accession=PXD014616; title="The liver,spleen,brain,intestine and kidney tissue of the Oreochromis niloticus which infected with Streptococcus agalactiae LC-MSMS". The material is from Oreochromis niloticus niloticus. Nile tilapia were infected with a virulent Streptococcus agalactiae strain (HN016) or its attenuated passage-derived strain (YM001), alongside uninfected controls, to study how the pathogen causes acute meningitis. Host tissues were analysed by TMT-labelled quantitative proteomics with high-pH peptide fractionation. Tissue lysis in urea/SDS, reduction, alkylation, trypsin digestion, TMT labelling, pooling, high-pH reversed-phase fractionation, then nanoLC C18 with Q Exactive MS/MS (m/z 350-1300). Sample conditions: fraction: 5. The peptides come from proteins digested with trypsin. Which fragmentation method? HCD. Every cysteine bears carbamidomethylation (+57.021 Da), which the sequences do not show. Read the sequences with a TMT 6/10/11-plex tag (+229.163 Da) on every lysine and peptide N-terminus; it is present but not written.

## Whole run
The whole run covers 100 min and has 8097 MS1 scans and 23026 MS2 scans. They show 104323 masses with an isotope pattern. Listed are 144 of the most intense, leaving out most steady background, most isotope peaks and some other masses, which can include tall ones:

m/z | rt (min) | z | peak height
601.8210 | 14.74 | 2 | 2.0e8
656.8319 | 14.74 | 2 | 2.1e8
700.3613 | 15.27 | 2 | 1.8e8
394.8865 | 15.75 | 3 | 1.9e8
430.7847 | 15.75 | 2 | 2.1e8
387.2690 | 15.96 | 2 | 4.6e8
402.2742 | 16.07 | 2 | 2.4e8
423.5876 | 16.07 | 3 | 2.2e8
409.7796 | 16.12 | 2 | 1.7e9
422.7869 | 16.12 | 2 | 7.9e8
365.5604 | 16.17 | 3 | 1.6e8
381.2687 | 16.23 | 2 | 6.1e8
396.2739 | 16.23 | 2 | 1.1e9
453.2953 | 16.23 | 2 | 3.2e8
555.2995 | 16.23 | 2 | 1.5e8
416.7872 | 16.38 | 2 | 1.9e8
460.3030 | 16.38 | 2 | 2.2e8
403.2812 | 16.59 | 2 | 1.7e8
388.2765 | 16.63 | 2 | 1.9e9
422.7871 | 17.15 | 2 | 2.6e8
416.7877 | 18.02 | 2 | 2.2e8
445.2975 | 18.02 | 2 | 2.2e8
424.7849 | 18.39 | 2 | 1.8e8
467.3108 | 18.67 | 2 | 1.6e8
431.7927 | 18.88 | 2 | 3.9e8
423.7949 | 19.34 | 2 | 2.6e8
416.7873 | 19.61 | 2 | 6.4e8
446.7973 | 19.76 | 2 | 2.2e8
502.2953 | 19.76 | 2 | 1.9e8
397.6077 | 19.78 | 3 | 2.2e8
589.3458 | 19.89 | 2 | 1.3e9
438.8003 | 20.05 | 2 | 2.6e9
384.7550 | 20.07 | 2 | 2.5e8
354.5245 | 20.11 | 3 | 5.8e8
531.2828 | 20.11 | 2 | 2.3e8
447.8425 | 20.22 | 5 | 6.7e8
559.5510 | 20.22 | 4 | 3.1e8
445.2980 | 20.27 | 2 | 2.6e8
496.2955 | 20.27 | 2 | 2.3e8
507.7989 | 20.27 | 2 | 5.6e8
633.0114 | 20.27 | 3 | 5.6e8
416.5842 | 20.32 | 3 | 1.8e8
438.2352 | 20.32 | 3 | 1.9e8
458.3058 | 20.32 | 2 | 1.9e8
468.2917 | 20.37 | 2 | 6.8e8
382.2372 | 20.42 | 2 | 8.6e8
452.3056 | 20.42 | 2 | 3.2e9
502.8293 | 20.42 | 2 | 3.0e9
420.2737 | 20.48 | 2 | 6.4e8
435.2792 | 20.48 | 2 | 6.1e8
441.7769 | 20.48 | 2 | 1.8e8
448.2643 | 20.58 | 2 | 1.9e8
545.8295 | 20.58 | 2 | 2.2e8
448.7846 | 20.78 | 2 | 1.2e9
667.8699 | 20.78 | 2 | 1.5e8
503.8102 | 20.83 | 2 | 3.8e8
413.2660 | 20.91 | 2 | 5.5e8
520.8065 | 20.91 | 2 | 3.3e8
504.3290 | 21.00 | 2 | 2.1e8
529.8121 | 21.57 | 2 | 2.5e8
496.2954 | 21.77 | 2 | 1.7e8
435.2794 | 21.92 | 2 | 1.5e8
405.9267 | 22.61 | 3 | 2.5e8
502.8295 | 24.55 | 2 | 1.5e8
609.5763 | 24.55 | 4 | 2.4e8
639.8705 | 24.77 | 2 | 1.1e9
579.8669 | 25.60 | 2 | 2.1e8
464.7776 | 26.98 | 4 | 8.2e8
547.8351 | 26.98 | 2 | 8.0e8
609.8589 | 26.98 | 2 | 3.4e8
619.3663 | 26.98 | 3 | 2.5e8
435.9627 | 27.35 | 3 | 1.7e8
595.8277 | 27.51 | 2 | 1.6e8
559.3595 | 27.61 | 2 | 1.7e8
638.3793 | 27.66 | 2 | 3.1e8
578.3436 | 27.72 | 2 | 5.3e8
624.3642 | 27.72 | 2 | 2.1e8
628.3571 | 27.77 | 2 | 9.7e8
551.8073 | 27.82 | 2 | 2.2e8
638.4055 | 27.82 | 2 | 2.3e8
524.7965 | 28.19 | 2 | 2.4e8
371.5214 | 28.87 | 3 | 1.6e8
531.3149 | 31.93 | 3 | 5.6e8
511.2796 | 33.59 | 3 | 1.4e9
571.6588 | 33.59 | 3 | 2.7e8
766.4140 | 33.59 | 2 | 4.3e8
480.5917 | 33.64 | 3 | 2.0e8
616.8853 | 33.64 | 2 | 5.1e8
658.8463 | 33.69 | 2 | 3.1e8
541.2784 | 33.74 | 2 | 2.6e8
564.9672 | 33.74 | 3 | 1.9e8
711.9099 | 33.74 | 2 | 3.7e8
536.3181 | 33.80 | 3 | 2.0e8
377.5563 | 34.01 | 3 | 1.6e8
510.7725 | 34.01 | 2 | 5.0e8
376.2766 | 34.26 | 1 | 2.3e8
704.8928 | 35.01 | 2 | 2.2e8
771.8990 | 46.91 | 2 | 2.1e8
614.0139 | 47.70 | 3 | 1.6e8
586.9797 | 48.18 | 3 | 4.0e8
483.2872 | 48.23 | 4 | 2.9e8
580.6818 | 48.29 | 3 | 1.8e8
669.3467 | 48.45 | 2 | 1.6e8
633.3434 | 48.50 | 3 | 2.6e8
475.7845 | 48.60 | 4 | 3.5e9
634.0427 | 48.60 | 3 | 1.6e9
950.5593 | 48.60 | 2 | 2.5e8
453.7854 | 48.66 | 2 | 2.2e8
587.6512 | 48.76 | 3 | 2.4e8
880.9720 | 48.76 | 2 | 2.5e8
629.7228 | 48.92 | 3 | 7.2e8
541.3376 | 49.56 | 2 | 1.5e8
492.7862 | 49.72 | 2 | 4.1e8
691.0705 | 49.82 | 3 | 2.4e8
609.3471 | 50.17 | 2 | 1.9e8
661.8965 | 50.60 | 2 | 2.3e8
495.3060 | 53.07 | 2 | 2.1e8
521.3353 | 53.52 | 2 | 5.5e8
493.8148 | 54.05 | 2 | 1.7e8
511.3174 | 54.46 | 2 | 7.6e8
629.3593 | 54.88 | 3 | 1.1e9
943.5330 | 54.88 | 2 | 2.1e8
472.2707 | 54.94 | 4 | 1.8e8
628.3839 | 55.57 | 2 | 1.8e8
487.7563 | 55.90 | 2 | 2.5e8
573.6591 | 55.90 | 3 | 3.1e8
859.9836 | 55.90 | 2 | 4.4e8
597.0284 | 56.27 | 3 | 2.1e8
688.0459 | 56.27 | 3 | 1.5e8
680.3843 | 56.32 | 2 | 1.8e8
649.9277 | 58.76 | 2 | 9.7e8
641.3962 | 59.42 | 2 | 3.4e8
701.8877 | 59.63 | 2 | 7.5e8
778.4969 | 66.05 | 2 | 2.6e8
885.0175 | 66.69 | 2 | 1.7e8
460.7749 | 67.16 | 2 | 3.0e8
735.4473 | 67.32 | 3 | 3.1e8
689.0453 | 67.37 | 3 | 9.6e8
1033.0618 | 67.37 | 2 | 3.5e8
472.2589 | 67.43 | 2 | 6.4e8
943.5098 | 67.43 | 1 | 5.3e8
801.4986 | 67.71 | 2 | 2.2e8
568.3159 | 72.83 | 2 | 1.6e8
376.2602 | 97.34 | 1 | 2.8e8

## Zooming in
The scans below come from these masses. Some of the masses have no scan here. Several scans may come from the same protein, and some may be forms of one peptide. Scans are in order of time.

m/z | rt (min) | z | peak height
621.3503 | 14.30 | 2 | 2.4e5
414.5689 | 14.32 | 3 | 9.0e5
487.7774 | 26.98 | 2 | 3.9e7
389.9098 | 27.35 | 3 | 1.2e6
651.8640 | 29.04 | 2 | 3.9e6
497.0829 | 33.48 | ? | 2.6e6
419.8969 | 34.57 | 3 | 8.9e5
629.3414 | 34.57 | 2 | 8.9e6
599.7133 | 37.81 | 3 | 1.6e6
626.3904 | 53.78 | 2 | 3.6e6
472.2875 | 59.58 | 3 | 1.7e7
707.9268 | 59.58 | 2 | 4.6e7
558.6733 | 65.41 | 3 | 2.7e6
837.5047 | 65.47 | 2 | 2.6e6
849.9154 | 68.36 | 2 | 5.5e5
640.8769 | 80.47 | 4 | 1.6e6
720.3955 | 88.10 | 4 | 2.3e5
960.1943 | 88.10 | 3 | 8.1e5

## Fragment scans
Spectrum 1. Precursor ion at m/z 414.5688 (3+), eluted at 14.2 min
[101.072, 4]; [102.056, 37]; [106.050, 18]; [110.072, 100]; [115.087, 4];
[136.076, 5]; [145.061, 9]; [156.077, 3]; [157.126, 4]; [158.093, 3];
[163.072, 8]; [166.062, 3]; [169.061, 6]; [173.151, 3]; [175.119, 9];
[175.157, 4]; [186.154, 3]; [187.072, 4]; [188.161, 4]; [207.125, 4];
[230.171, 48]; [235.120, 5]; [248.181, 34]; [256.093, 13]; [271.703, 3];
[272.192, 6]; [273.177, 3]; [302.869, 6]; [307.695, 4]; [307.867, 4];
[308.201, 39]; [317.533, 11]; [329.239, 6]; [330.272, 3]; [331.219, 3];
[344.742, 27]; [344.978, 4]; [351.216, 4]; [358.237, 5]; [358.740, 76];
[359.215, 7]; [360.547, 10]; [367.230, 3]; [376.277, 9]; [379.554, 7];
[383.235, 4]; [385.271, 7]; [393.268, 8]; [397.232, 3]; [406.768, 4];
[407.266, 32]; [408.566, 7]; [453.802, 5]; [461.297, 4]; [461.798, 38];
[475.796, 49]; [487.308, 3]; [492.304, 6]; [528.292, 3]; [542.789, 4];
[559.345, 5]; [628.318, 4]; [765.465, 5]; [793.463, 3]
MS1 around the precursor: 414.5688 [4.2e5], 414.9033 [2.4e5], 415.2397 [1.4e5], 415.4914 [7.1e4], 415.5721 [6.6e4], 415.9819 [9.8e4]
Explained peaks: y1 (106.050) | y2 (163.072) | b1 (359.215) | b2++ (358.740) | b3++ (407.266) | b4++ (475.796) | y2-H2O (145.061) | a1 (331.219) | prec-H2O+++ (408.566) | int(EG-H2O) (169.061) | int(EG) (187.072) | int(PH-CO) (207.125) | int(PH) (235.120) | immonium E (102.056) | immonium H (110.072) | intact tag (230.171)
Ranking:
1. EKPHEGS 98%
Protein: Coronin (CORO1A, A0A669B4B6)

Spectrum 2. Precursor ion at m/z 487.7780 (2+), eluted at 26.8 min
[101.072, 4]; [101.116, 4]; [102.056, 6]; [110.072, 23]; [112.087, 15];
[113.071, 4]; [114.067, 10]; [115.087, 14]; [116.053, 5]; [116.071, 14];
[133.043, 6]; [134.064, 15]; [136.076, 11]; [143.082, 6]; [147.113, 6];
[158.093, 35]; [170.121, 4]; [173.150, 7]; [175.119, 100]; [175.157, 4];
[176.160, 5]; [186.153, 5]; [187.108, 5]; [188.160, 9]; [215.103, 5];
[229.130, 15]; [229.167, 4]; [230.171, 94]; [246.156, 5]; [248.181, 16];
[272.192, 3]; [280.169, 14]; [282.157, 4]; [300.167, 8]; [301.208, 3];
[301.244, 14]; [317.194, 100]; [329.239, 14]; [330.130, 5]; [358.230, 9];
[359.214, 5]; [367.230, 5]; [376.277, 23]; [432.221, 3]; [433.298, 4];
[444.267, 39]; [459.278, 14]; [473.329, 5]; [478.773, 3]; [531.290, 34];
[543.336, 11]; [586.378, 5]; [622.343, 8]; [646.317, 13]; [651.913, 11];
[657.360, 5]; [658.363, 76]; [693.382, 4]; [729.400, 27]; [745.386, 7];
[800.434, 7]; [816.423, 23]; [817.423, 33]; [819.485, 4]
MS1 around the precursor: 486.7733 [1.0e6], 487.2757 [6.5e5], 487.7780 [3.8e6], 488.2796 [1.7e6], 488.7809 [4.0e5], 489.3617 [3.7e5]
Explained peaks: y1 (175.119) | y2 (246.156) | y3 (317.194) | y4 (432.221) | y5 (531.290) | y6 (646.317) | b1 (329.239) | b2 (444.267) | b3 (543.336) | b4 (658.363) | b5 (729.400) | b6 (800.434) | y1-NH3 (158.093) | y2-NH3 (229.130) | y3-NH3 (300.167) | a1 (301.244) | prec-H2O++ (478.773) | int(AA-CO) (115.087) | int(AA) (143.082) | int(DV-CO) (187.108) | int(DV) (215.103) | int(DVD) (330.130) | immonium R-NH3 (112.087) | intact tag (230.171)
Ranking:
1. VDVDAAR 99%
Protein: Thioredoxin (LOC100692805, I3K547)

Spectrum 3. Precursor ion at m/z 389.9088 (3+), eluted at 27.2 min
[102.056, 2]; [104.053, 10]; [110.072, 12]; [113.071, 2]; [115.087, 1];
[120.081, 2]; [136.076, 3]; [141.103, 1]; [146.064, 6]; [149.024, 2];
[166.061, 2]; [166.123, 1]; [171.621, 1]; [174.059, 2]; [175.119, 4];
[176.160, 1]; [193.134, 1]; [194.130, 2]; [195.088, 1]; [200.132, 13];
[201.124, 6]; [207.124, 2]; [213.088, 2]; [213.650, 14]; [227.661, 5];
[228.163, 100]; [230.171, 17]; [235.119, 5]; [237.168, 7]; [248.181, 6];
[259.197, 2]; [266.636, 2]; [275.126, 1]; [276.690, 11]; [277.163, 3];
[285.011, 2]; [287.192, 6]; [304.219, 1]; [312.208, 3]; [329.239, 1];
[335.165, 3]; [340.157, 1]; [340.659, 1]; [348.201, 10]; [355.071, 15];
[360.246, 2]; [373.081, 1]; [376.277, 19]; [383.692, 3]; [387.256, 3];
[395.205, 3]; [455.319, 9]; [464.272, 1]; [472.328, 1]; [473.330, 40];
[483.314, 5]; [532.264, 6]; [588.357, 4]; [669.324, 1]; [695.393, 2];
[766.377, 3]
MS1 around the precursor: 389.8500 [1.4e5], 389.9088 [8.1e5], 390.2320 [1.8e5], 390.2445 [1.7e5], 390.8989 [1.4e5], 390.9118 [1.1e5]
Explained peaks: none
Ranking: not identified

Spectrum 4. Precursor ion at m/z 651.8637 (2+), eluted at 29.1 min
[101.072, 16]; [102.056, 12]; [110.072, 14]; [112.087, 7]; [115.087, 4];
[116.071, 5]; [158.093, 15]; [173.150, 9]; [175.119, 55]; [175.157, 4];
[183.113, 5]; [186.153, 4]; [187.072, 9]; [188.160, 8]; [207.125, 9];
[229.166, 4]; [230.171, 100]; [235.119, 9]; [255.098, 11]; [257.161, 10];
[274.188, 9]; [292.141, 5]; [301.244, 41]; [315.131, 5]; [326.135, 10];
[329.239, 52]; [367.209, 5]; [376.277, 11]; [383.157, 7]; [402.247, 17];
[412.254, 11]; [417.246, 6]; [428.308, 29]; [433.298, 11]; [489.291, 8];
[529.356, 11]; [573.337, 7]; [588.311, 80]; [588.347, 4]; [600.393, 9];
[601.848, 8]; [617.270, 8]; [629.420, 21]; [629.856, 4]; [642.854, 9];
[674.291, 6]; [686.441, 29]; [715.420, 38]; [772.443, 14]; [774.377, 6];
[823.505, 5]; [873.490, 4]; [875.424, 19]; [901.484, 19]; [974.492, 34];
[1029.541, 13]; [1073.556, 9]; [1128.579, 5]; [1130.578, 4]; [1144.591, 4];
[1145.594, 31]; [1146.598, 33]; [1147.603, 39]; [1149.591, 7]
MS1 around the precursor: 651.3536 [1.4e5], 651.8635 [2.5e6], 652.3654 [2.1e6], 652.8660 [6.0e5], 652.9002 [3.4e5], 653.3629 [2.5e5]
Explained peaks: y1 (175.119) | y2 (274.188) | y3 (402.247) | y5 (588.311) | y7 (774.377) | y8 (875.424) | y9 (974.492) | b1 (329.239) | b2 (428.308) | b3 (529.356) | b4 (600.393) | b5 (715.420) | b6 (772.443) | b7 (901.484) | b8 (1029.541) | y1-NH3 (158.093) | y2-NH3 (257.161) | a1 (301.244) | a7 (873.490) | prec-H2O++ (642.854) | int(AD) (187.072) | int(GEQ) (315.131) | immonium Q (101.072) | immonium E (102.056) | immonium R-NH3 (112.087) | intact tag (230.171)
Ranking:
1. VVTADGEQVR 99%
Protein: IKAROS family zinc finger 1 (Ikaros) (IKZF1, I3JVZ9)

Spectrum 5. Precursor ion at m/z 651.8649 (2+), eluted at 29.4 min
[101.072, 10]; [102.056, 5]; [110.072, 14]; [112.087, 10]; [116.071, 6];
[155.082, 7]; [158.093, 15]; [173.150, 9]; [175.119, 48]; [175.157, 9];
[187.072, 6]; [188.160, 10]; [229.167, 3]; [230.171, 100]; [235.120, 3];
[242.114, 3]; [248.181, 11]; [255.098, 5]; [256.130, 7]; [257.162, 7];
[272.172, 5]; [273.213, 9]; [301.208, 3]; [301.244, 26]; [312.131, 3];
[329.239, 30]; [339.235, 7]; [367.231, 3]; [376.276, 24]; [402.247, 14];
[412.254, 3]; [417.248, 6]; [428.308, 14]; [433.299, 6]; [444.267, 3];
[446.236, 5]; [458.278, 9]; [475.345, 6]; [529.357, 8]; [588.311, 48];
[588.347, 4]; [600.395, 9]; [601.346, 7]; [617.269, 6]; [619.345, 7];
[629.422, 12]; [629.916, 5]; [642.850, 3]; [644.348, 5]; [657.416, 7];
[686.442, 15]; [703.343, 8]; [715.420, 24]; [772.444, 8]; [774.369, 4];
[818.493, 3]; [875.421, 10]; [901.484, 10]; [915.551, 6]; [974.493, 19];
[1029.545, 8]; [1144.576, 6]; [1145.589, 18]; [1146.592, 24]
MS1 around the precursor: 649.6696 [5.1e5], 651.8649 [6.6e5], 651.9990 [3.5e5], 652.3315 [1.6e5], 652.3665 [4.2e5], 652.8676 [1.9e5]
Same precursor as scan 4 and at about the same time. The peaks in common include scan 4's b7, b8, y1, y3, y5, y7, y8 and y9.
Explained peaks: y1 (175.119) | y3 (402.247) | y5 (588.311) | y6 (703.343) | y7 (774.369) | y8 (875.421) | y9 (974.493) | b1 (329.239) | b2 (428.308) | b3 (529.357) | b4 (600.395) | b5 (715.420) | b6 (772.444) | b7 (901.484) | b8 (1029.545) | y1-NH3 (158.093) | y2-NH3 (257.162) | a1 (301.244) | int(AD) (187.072) | immonium Q (101.072) | immonium E (102.056) | immonium R-NH3 (112.087) | intact tag (230.171)
Ranking:
1. VVTADGEQVR 99%
Protein: IKAROS family zinc finger 1 (Ikaros) (IKZF1, I3JVZ9)

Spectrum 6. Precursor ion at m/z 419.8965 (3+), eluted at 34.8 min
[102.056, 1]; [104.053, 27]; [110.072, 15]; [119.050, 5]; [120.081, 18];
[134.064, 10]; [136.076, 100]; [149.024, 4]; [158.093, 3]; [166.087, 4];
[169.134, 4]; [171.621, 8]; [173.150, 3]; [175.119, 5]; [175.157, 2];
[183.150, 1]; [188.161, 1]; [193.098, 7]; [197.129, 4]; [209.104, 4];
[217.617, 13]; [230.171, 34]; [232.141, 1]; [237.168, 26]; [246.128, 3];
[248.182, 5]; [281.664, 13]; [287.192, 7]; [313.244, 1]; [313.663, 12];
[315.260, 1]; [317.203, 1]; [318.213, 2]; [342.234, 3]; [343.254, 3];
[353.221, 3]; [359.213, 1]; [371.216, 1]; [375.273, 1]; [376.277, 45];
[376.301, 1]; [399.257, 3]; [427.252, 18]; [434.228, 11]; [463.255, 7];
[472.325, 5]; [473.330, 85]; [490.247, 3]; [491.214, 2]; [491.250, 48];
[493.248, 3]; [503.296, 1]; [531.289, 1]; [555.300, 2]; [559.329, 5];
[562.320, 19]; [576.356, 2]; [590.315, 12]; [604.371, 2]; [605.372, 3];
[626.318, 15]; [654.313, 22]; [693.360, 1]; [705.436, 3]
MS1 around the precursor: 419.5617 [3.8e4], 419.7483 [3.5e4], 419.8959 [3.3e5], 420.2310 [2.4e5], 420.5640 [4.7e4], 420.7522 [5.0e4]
Explained peaks: y1 (376.277) | y2 (473.330) | y2++ (237.168) | y3 (604.371) | b1 (287.192) | b2 (434.228) | b3 (491.250) | b4 (654.313) | b3-CH4SO (427.252) | b4-CH4SO (590.315) | a3 (463.255) | a4 (626.318) | immonium M (104.053) | immonium Y (136.076) | intact tag (230.171)
Ranking:
1. GM(ox)GYMPK 98%
Protein: Coronin (CORO1A, A0A669B4B6)

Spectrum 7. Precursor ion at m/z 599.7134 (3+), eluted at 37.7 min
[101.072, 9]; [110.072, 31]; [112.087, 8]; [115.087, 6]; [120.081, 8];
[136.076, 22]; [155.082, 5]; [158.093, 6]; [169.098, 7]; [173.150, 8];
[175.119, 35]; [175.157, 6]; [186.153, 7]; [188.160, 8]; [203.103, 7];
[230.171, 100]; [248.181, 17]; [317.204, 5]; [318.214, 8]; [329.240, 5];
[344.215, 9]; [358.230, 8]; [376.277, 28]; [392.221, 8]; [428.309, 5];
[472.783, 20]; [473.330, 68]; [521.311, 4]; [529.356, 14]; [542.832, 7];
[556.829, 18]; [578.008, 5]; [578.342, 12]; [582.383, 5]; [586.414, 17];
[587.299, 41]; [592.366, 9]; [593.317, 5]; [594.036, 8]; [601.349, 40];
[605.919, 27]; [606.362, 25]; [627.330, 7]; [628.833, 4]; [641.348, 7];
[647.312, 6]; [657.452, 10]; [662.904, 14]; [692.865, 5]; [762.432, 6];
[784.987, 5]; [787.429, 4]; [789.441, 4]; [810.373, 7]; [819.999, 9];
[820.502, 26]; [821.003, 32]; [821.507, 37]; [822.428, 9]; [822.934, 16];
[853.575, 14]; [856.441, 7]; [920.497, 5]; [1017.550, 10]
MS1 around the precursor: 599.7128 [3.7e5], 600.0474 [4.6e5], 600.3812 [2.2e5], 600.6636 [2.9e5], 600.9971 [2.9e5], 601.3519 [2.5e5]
Explained peaks: y1 (376.277) | y2 (473.330) | y3 (586.414) | y6 (853.575) | y7++ (605.919) | b1 (344.215) | b3 (587.299) | b4++ (472.783) | b5++ (521.311) | b6++ (556.829) | b7++ (606.362) | b8++ (662.904) | prec-NH3+++ (594.036) | int(QDK) (601.349) | immonium Q (101.072) | intact tag (230.171)
Ranking:
1. NQDKPAVLPK 99%
Protein: G protein-coupled receptor 108 (GPR108, I3J7J3)

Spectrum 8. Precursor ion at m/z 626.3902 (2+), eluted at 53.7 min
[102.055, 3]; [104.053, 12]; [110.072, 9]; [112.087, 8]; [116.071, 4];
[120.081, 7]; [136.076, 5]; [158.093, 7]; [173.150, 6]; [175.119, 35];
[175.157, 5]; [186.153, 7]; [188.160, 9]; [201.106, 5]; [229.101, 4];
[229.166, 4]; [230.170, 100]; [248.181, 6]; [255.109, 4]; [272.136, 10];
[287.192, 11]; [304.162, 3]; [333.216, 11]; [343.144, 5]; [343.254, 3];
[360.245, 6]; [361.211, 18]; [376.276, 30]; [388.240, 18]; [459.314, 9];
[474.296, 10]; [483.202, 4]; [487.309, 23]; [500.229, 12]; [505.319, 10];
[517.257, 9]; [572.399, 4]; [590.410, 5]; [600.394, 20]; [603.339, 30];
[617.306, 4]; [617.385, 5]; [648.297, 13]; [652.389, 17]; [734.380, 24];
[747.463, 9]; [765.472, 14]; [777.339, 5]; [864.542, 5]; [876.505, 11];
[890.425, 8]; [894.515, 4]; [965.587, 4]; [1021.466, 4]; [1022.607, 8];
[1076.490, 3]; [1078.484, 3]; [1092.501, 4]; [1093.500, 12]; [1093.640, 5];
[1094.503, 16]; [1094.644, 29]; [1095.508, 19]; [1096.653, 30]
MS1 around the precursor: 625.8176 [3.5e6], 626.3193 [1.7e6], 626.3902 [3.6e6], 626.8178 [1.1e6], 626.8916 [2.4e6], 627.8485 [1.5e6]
Explained peaks: y1 (376.276) | y2 (505.319) | y3 (652.389) | y4 (765.472) | y5 (864.542) | y6 (965.587) | b1 (287.192) | b2 (388.240) | b3 (487.309) | b4 (600.394) | b5 (747.463) | b6 (876.505) | y6-H2O++ (474.296) | a2 (360.245) | a3 (459.314) | a4 (572.399) | prec-H2O++ (617.385) | immonium E (102.055) | immonium F (120.081) | intact tag (230.170)
Ranking:
1. GTVLFEK 99%
Protein: Coronin (CORO1A, A0A669B4B6)
Probable second peptide in the scan: MIEMPMNR [z=2] - y1 (175.119) | y4 (517.257) | b3 (603.339) | y5 (648.297) | b4 (734.380) | y6 (777.339) | y7 (890.425)

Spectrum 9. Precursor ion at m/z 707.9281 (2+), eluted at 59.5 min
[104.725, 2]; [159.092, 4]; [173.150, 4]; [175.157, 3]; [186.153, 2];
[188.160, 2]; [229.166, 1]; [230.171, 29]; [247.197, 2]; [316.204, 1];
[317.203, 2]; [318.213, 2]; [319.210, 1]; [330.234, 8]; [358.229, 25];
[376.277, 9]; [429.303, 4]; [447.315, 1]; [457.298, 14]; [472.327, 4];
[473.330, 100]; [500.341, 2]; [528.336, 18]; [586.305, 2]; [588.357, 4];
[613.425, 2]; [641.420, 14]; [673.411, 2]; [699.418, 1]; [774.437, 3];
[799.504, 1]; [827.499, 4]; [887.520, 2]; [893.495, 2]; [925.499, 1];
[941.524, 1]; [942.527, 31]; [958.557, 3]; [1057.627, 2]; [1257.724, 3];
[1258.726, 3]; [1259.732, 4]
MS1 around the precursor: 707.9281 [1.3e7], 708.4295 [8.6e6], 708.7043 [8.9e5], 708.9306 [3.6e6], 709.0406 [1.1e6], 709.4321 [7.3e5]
Explained peaks: y1 (376.277) | y2 (473.330) | y3 (588.357) | y4 (774.437) | y5 (887.520) | y6 (958.557) | y7 (1057.627) | b1 (358.229) | b2 (457.298) | b3 (528.336) | b4 (641.420) | b5 (827.499) | b6 (942.527) | y6-NH3 (941.524) | b6-NH3 (925.499) | a1 (330.234) | a2 (429.303) | a3 (500.341) | a4 (613.425) | a5 (799.504) | prec-NH3++ (699.418) | immonium W (159.092) | intact tag (230.171)
Ranking:
1. QVALWDPK 99%
Protein: Coronin (CORO1A, A0A669B4B6)

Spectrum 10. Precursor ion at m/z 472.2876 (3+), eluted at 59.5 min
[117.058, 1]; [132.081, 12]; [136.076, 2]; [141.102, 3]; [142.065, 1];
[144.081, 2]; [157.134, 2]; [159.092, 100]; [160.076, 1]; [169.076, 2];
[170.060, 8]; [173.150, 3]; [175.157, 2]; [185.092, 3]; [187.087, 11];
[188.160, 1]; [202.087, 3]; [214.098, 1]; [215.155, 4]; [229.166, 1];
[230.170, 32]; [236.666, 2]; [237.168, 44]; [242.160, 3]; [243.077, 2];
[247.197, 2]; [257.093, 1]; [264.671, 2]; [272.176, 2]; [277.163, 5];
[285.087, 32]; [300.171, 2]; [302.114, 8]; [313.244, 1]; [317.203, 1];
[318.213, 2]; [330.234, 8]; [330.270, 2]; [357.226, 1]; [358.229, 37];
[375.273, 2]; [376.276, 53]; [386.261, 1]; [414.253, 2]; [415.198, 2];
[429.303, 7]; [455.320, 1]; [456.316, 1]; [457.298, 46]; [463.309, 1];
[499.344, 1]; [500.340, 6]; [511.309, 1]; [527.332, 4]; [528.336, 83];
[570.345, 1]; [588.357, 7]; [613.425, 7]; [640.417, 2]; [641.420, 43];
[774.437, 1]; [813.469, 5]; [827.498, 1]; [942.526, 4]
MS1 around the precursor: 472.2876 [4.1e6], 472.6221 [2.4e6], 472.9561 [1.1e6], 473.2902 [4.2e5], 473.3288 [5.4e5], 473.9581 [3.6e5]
Same neutral mass as scan 9, in a different charge state and at about the same time. The peaks in common include that scan's b2, b3, b4, b5, b6, y1, y3 and y4.
Explained peaks: y1 (376.276) | y2++ (237.168) | y3 (588.357) | y4 (774.437) | b1 (358.229) | b2 (457.298) | b3 (528.336) | b4 (641.420) | b5 (827.498) | b6 (942.526) | y2-H2O (455.320) | y3-H2O (570.345) | b3-NH3 (511.309) | a1 (330.234) | a2 (429.303) | a3 (500.340) | a4 (613.425) | int(LW-CO) (272.176) | int(LW) (300.171) | int(WD) (302.114) | int(LWD) (415.198) | immonium W (159.092) | intact tag (230.170)
Ranking:
1. QVALWDPK 99%
Protein: Coronin (CORO1A, A0A669B4B6)

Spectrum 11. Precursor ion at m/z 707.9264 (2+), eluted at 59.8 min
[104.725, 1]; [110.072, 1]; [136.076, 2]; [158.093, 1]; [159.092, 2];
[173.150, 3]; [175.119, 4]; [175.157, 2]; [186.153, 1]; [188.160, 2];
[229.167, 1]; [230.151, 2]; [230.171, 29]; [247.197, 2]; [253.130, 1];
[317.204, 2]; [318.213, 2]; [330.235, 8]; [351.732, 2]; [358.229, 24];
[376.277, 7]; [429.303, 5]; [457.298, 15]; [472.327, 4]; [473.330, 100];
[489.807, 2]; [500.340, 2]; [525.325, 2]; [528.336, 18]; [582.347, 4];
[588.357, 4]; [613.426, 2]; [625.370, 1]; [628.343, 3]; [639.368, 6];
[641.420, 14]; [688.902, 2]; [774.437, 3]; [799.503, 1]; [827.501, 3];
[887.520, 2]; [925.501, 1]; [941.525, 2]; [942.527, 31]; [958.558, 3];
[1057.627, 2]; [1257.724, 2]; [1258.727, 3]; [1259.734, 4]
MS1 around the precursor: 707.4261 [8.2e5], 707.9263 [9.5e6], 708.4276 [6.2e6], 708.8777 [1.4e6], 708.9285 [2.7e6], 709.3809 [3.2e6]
The same neutral mass as scan 10, at another charge and at about the same time. Shared peaks include that scan's b2, b3, b4, b5, b6, y1, y3 and y4.
Explained peaks: y1 (376.277) | y2 (473.330) | y3 (588.357) | y4 (774.437) | y5 (887.520) | y6 (958.558) | y7 (1057.627) | b1 (358.229) | b2 (457.298) | b3 (528.336) | b4 (641.420) | b5 (827.501) | b6 (942.527) | y6-NH3 (941.525) | b6-NH3 (925.501) | a1 (330.235) | a2 (429.303) | a3 (500.340) | a4 (613.426) | a5 (799.503) | immonium W (159.092) | intact tag (230.171)
Ranking:
1. QVALWDPK 99%
Protein: Coronin (CORO1A, A0A669B4B6)

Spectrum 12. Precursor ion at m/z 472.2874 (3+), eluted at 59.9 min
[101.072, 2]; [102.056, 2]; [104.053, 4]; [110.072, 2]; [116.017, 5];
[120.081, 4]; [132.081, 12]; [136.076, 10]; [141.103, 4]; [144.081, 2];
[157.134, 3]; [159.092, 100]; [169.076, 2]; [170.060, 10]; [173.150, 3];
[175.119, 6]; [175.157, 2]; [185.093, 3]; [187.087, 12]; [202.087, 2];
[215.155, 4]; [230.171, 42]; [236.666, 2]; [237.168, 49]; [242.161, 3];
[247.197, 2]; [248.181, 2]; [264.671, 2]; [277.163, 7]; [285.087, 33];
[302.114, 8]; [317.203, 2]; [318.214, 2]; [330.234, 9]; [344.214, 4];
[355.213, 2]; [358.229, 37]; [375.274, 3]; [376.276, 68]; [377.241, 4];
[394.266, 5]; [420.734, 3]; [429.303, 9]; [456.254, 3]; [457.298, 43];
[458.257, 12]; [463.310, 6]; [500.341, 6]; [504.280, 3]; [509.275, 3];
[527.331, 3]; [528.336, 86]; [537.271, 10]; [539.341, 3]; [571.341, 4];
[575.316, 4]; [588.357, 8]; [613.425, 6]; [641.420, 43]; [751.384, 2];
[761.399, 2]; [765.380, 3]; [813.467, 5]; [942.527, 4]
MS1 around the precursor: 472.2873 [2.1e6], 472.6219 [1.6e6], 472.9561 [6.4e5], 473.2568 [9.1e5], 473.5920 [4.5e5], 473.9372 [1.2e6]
The same precursor as scan 10 and at about the same time. Recurring here: scan 10's b1, b2, b3, b4, b6, y1, y2++ and y3.
Explained peaks: y1 (376.276) | y2++ (237.168) | y3 (588.357) | b1 (358.229) | b2 (457.298) | b3 (528.336) | b4 (641.420) | b6 (942.527) | a1 (330.234) | a2 (429.303) | a3 (500.341) | a4 (613.425) | int(WD) (302.114) | immonium Q (101.072) | immonium W (159.092) | intact tag (230.171)
Ranking:
1. QVALWDPK 99%
Protein: Coronin (CORO1A, A0A669B4B6)

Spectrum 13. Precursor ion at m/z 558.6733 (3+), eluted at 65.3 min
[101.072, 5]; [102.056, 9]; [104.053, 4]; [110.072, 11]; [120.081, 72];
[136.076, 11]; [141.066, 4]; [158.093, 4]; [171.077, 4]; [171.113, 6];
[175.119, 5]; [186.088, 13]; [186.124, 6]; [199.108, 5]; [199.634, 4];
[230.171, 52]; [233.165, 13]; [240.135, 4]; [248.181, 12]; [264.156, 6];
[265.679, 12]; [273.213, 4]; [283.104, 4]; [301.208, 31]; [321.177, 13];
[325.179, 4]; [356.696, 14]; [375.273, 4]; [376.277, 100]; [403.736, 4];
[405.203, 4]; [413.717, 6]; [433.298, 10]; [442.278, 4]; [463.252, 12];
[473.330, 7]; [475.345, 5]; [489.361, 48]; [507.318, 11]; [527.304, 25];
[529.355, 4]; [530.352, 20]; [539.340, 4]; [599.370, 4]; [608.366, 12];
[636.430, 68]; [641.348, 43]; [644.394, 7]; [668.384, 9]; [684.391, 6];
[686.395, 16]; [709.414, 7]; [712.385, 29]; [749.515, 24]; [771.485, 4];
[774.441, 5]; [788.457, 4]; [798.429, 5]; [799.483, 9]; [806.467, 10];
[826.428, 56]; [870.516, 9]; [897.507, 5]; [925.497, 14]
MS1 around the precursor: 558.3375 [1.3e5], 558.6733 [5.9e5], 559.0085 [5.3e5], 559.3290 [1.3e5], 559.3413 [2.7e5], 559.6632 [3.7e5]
Explained peaks: y1 (376.277) | y2 (489.361) | y3 (636.430) | y4 (749.515) | b1 (301.208) | b3 (527.304) | b4 (641.348) | b5 (712.385) | b6 (826.428) | b7 (925.497) | a1 (273.213) | a5 (684.391) | a6 (798.429) | a7 (897.507) | int(NA-CO) (158.093) | int(NA) (186.088) | immonium E (102.056) | immonium F (120.081) | intact tag (230.171)
Ranking:
1. APENANVIFLK 99%
Protein: Thioredoxin (LOC100692805, I3K547)

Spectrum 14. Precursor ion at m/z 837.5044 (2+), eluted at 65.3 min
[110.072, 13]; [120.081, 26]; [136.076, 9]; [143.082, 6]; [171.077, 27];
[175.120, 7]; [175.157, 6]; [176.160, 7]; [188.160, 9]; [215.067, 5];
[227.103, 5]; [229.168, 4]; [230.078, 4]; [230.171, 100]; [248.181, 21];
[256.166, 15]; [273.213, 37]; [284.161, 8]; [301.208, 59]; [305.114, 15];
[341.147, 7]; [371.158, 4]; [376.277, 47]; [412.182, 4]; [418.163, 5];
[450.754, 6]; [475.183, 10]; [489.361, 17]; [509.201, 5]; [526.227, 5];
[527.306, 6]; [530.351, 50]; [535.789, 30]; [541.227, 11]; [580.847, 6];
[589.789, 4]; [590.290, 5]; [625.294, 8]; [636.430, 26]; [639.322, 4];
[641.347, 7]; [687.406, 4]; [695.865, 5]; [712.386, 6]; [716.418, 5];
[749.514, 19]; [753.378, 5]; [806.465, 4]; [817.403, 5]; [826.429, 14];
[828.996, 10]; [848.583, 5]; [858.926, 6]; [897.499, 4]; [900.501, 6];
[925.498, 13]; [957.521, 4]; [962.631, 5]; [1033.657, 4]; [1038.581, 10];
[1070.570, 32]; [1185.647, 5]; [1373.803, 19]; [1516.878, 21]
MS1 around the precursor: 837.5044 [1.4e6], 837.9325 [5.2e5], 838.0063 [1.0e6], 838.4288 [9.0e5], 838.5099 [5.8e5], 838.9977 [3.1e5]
The same neutral mass as scan 13, at another charge and at about the same time. Shared peaks include scan 13's b4, b5, b6, b7, y1, y2, y3 and y4.
Explained peaks: y1 (376.277) | y2 (489.361) | y3 (636.430) | y4 (749.514) | y5 (848.583) | y6 (962.631) | y7 (1033.657) | y10 (1373.803) | y10++ (687.406) | b1 (301.208) | b3 (527.306) | b4 (641.347) | b5 (712.386) | b6 (826.429) | b7 (925.498) | b8 (1038.581) | b9 (1185.647) | a1 (273.213) | a7 (897.499) | prec-NH3++ (828.996) | int(PEN) (341.147) | int(PENA) (412.182) | int(PENAN) (526.227) | int(PENANV) (625.294) | immonium F (120.081) | intact tag (230.171)
Ranking:
1. APENANVIFLK 99%
Protein: Thioredoxin (LOC100692805, I3K547)

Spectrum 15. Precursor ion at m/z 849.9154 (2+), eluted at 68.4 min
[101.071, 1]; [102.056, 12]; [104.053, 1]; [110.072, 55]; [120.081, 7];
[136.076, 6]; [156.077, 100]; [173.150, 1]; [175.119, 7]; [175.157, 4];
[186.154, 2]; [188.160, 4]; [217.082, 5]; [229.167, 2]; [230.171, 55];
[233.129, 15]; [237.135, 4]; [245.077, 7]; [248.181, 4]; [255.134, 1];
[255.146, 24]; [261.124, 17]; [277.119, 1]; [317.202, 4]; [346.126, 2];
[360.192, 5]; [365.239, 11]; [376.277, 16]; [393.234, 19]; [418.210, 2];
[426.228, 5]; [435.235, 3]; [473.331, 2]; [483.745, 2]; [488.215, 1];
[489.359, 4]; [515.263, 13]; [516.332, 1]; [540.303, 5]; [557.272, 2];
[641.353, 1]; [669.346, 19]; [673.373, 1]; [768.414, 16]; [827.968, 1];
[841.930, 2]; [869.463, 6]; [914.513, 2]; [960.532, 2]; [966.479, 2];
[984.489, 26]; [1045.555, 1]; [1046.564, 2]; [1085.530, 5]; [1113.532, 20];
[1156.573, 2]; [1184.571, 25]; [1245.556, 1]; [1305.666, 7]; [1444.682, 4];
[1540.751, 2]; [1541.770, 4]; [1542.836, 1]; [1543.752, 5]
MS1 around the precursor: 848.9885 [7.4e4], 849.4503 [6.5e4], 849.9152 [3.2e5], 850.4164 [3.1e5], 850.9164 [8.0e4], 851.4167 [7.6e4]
Explained peaks: y1 (156.077) | y2 (255.146) | y3 (418.210) | y4 (515.263) | b1 (393.234) | b2 (540.303) | b3 (669.346) | b4 (768.414) | b5 (869.463) | b6 (984.489) | b7 (1113.532) | b8 (1184.571) | b10 (1444.682) | b11 (1543.752) | y2-H2O (237.135) | b6-H2O (966.479) | a1 (365.239) | a3 (641.353) | a7 (1085.530) | a8 (1156.573) | int(TD) (217.082) | int(PY-CO) (233.129) | int(DE) (245.077) | int(PY) (261.124) | int(FE) (277.119) | int(TDE) (346.126) | int(PYV) (360.192) | immonium E (102.056) | immonium H (110.072) | immonium F (120.081) | immonium Y (136.076) | intact tag (230.171)
Ranking:
1. YFEVTDEAPYVH 99%
Protein: Coronin (CORO1A, A0A669B4B6)

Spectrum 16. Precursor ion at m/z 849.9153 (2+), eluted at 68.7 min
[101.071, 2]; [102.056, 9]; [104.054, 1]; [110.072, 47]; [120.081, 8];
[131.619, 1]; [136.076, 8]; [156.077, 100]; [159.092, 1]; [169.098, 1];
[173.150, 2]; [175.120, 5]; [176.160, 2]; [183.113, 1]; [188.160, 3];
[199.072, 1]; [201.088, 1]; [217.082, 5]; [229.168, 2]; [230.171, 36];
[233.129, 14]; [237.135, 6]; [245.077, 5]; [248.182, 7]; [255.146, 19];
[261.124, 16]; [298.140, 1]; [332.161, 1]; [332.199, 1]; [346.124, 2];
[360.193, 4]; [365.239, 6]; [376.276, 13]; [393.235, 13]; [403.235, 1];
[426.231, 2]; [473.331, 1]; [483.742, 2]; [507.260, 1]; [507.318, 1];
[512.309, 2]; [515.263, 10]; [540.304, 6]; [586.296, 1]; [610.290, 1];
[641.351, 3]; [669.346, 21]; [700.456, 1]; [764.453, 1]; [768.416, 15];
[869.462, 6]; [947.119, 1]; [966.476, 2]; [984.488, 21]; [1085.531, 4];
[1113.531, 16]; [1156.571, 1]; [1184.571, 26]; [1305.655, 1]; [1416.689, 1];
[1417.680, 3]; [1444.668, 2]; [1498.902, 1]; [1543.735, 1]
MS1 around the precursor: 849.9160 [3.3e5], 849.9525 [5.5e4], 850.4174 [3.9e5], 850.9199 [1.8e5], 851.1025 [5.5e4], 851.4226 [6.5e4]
Same precursor as scan 15 and at about the same time. Shared peaks include that scan's b4, b5, b6, b7, b8, y1, y2 and y4.
Explained peaks: y1 (156.077) | y2 (255.146) | y4 (515.263) | y5 (586.296) | b1 (393.235) | b2 (540.304) | b3 (669.346) | b4 (768.416) | b5 (869.462) | b6 (984.488) | b7 (1113.531) | b8 (1184.571) | y2-H2O (237.135) | b6-H2O (966.476) | a1 (365.239) | a2 (512.309) | a3 (641.351) | a7 (1085.531) | a8 (1156.571) | int(AP) (169.098) | int(TD-H2O) (199.072) | int(EA) (201.088) | int(TD) (217.082) | int(PY-CO) (233.129) | int(DE) (245.077) | int(PY) (261.124) | int(EAP) (298.140) | int(APY) (332.161) | int(TDE) (346.124) | int(PYV) (360.193) | immonium E (102.056) | immonium H (110.072) | immonium F (120.081) | immonium Y (136.076) | intact tag (230.171)
Ranking:
1. YFEVTDEAPYVH 99%
Protein: Coronin (CORO1A, A0A669B4B6)

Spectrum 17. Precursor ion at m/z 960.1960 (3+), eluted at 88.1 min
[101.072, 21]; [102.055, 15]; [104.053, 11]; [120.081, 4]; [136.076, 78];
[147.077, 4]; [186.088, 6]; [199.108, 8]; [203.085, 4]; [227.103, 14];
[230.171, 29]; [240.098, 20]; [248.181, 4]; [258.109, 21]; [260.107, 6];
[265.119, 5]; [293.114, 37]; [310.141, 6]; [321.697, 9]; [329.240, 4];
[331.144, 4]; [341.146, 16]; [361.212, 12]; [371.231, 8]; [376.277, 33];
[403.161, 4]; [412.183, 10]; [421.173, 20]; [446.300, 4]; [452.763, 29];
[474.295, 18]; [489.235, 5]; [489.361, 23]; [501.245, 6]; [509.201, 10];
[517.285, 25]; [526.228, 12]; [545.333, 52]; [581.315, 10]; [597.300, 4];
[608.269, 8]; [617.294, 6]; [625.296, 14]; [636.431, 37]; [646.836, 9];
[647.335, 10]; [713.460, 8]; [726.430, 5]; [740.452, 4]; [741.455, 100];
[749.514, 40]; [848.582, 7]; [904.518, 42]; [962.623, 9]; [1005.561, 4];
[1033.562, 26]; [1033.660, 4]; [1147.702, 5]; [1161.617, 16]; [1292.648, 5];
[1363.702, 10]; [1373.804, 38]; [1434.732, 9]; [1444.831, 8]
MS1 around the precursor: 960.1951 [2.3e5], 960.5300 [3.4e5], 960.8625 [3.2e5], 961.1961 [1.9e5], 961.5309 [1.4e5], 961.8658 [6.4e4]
Relative to scan 13, this peptide measures about 1204.57 Da heavier. Shared peaks include that scan's y1, y2, y3 and y4.
Explained peaks: y1 (376.277) | y2 (489.361) | y3 (636.431) | y4 (749.514) | y5 (848.582) | y6 (962.623) | y7 (1033.660) | y8 (1147.702) | y10 (1373.804) | y11 (1444.831) | b1 (361.212) | b2 (474.295) | b3 (545.333) | b5 (741.455) | b6 (904.518) | b7 (1033.562) | b8 (1161.617) | b10 (1363.702) | b11 (1434.732) | a2 (446.300) | a5 (713.460) | a7 (1005.561) | int(NA) (186.088) | int(PE-CO) (199.108) | int(MA) (203.085) | int(PE) (227.103) | int(EQ-H2O) (240.098) | int(EQ) (258.109) | int(QM) (260.107) | int(YE-CO) (265.119) | int(YE) (293.114) | int(QMA) (331.144) | int(PEN) (341.146) | int(YEQ-H2O) (403.161) | int(APEN) (412.183) | int(YEQ) (421.173) | int(PVYE) (489.235) | int(PENAN) (526.228) | int(PVYEQ) (617.294) | int(PENANV) (625.296) | immonium Q (101.072) | immonium E (102.055) | immonium M (104.053) | immonium F (120.081) | immonium Y (136.076) | intact tag (230.171)
Ranking:
1. MIAPVYEQMAAAPENANVIFLK 99%
Protein: Thioredoxin (LOC100692805, I3K547)

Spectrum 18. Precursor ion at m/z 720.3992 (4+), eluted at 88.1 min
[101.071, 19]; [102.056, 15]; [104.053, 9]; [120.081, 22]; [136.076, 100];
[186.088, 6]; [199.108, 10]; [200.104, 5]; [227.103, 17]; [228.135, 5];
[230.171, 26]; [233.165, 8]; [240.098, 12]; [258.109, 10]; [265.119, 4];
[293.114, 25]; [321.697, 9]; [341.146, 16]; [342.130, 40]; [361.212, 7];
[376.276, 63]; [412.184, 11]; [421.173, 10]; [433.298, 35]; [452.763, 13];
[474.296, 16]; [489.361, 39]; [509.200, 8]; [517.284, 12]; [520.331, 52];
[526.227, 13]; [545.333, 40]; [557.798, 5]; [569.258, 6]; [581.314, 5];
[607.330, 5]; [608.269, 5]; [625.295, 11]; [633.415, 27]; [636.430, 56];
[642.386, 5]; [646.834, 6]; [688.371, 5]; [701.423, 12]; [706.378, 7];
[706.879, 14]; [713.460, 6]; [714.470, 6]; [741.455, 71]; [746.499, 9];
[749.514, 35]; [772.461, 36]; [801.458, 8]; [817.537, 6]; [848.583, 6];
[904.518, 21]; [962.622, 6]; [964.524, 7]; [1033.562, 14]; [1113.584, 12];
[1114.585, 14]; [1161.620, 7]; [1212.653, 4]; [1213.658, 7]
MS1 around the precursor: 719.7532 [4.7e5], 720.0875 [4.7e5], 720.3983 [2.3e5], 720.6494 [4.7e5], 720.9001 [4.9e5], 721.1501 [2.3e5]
Same neutral mass as scan 17, at another charge and at about the same time. The peaks in common include scan 17's b7, b8, y1, y2, y3, y4, y5 and y6.
Explained peaks: y1 (376.276) | y2 (489.361) | y3 (636.430) | y4 (749.514) | y5 (848.583) | y6 (962.622) | b1 (361.212) | b2 (474.296) | b3 (545.333) | b4 (642.386) | b5 (741.455) | b6 (904.518) | b7 (1033.562) | b8 (1161.620) | a5 (713.460) | int(NA) (186.088) | int(PE-CO) (199.108) | int(PE) (227.103) | int(EQ-H2O) (240.098) | int(EQ) (258.109) | int(YE-CO) (265.119) | int(YE) (293.114) | int(PEN) (341.146) | int(APEN) (412.184) | int(YEQ) (421.173) | int(PENAN) (526.227) | int(PENANV) (625.295) | immonium Q (101.071) | immonium E (102.056) | immonium M (104.053) | immonium F (120.081) | immonium Y (136.076) | intact tag (230.171)
Ranking:
1. MIAPVYEQMAAAPENANVIFLK 99%
Protein: Thioredoxin (LOC100692805, I3K547)

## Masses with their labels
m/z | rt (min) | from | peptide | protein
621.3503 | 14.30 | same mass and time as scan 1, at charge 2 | EKPHEGS | CORO1A
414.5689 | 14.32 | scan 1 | EKPHEGS | CORO1A
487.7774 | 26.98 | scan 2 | VDVDAAR | Thioredoxin (I3K547)
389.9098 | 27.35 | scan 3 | not assigned | -
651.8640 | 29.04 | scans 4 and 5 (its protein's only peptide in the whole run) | VVTADGEQVR | IKZF1 (rests on one peptide)
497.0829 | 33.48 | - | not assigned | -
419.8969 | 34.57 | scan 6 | GM(ox)GYMPK | CORO1A
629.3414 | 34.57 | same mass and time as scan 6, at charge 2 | GM(ox)GYMPK | CORO1A
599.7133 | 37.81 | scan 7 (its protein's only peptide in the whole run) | NQDKPAVLPK | GPR108 (rests on one peptide)
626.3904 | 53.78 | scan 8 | GTVLFEK | CORO1A
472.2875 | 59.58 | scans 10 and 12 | QVALWDPK | CORO1A
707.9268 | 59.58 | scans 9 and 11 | QVALWDPK | CORO1A
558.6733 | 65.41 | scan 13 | APENANVIFLK | Thioredoxin (I3K547)
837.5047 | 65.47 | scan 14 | APENANVIFLK | Thioredoxin (I3K547)
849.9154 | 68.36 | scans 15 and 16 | YFEVTDEAPYVH | CORO1A
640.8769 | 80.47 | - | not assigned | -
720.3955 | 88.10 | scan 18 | MIAPVYEQMAAAPENANVIFLK | Thioredoxin (I3K547)
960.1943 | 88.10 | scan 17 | MIAPVYEQMAAAPENANVIFLK | Thioredoxin (I3K547)

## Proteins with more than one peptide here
- Scans 1, 6, 8, 9, 10, 11, 12, 15 and 16: 5 peptides of Coronin (CORO1A, A0A669B4B6). These scans cover residues 242-255, 280-287, 328-339 and 352-358 of its 481 residues.
- Scans 2, 13, 14, 17 and 18: 3 peptides of Thioredoxin (LOC100692805, I3K547). These scans cover residues 37-65 of its 107 residues.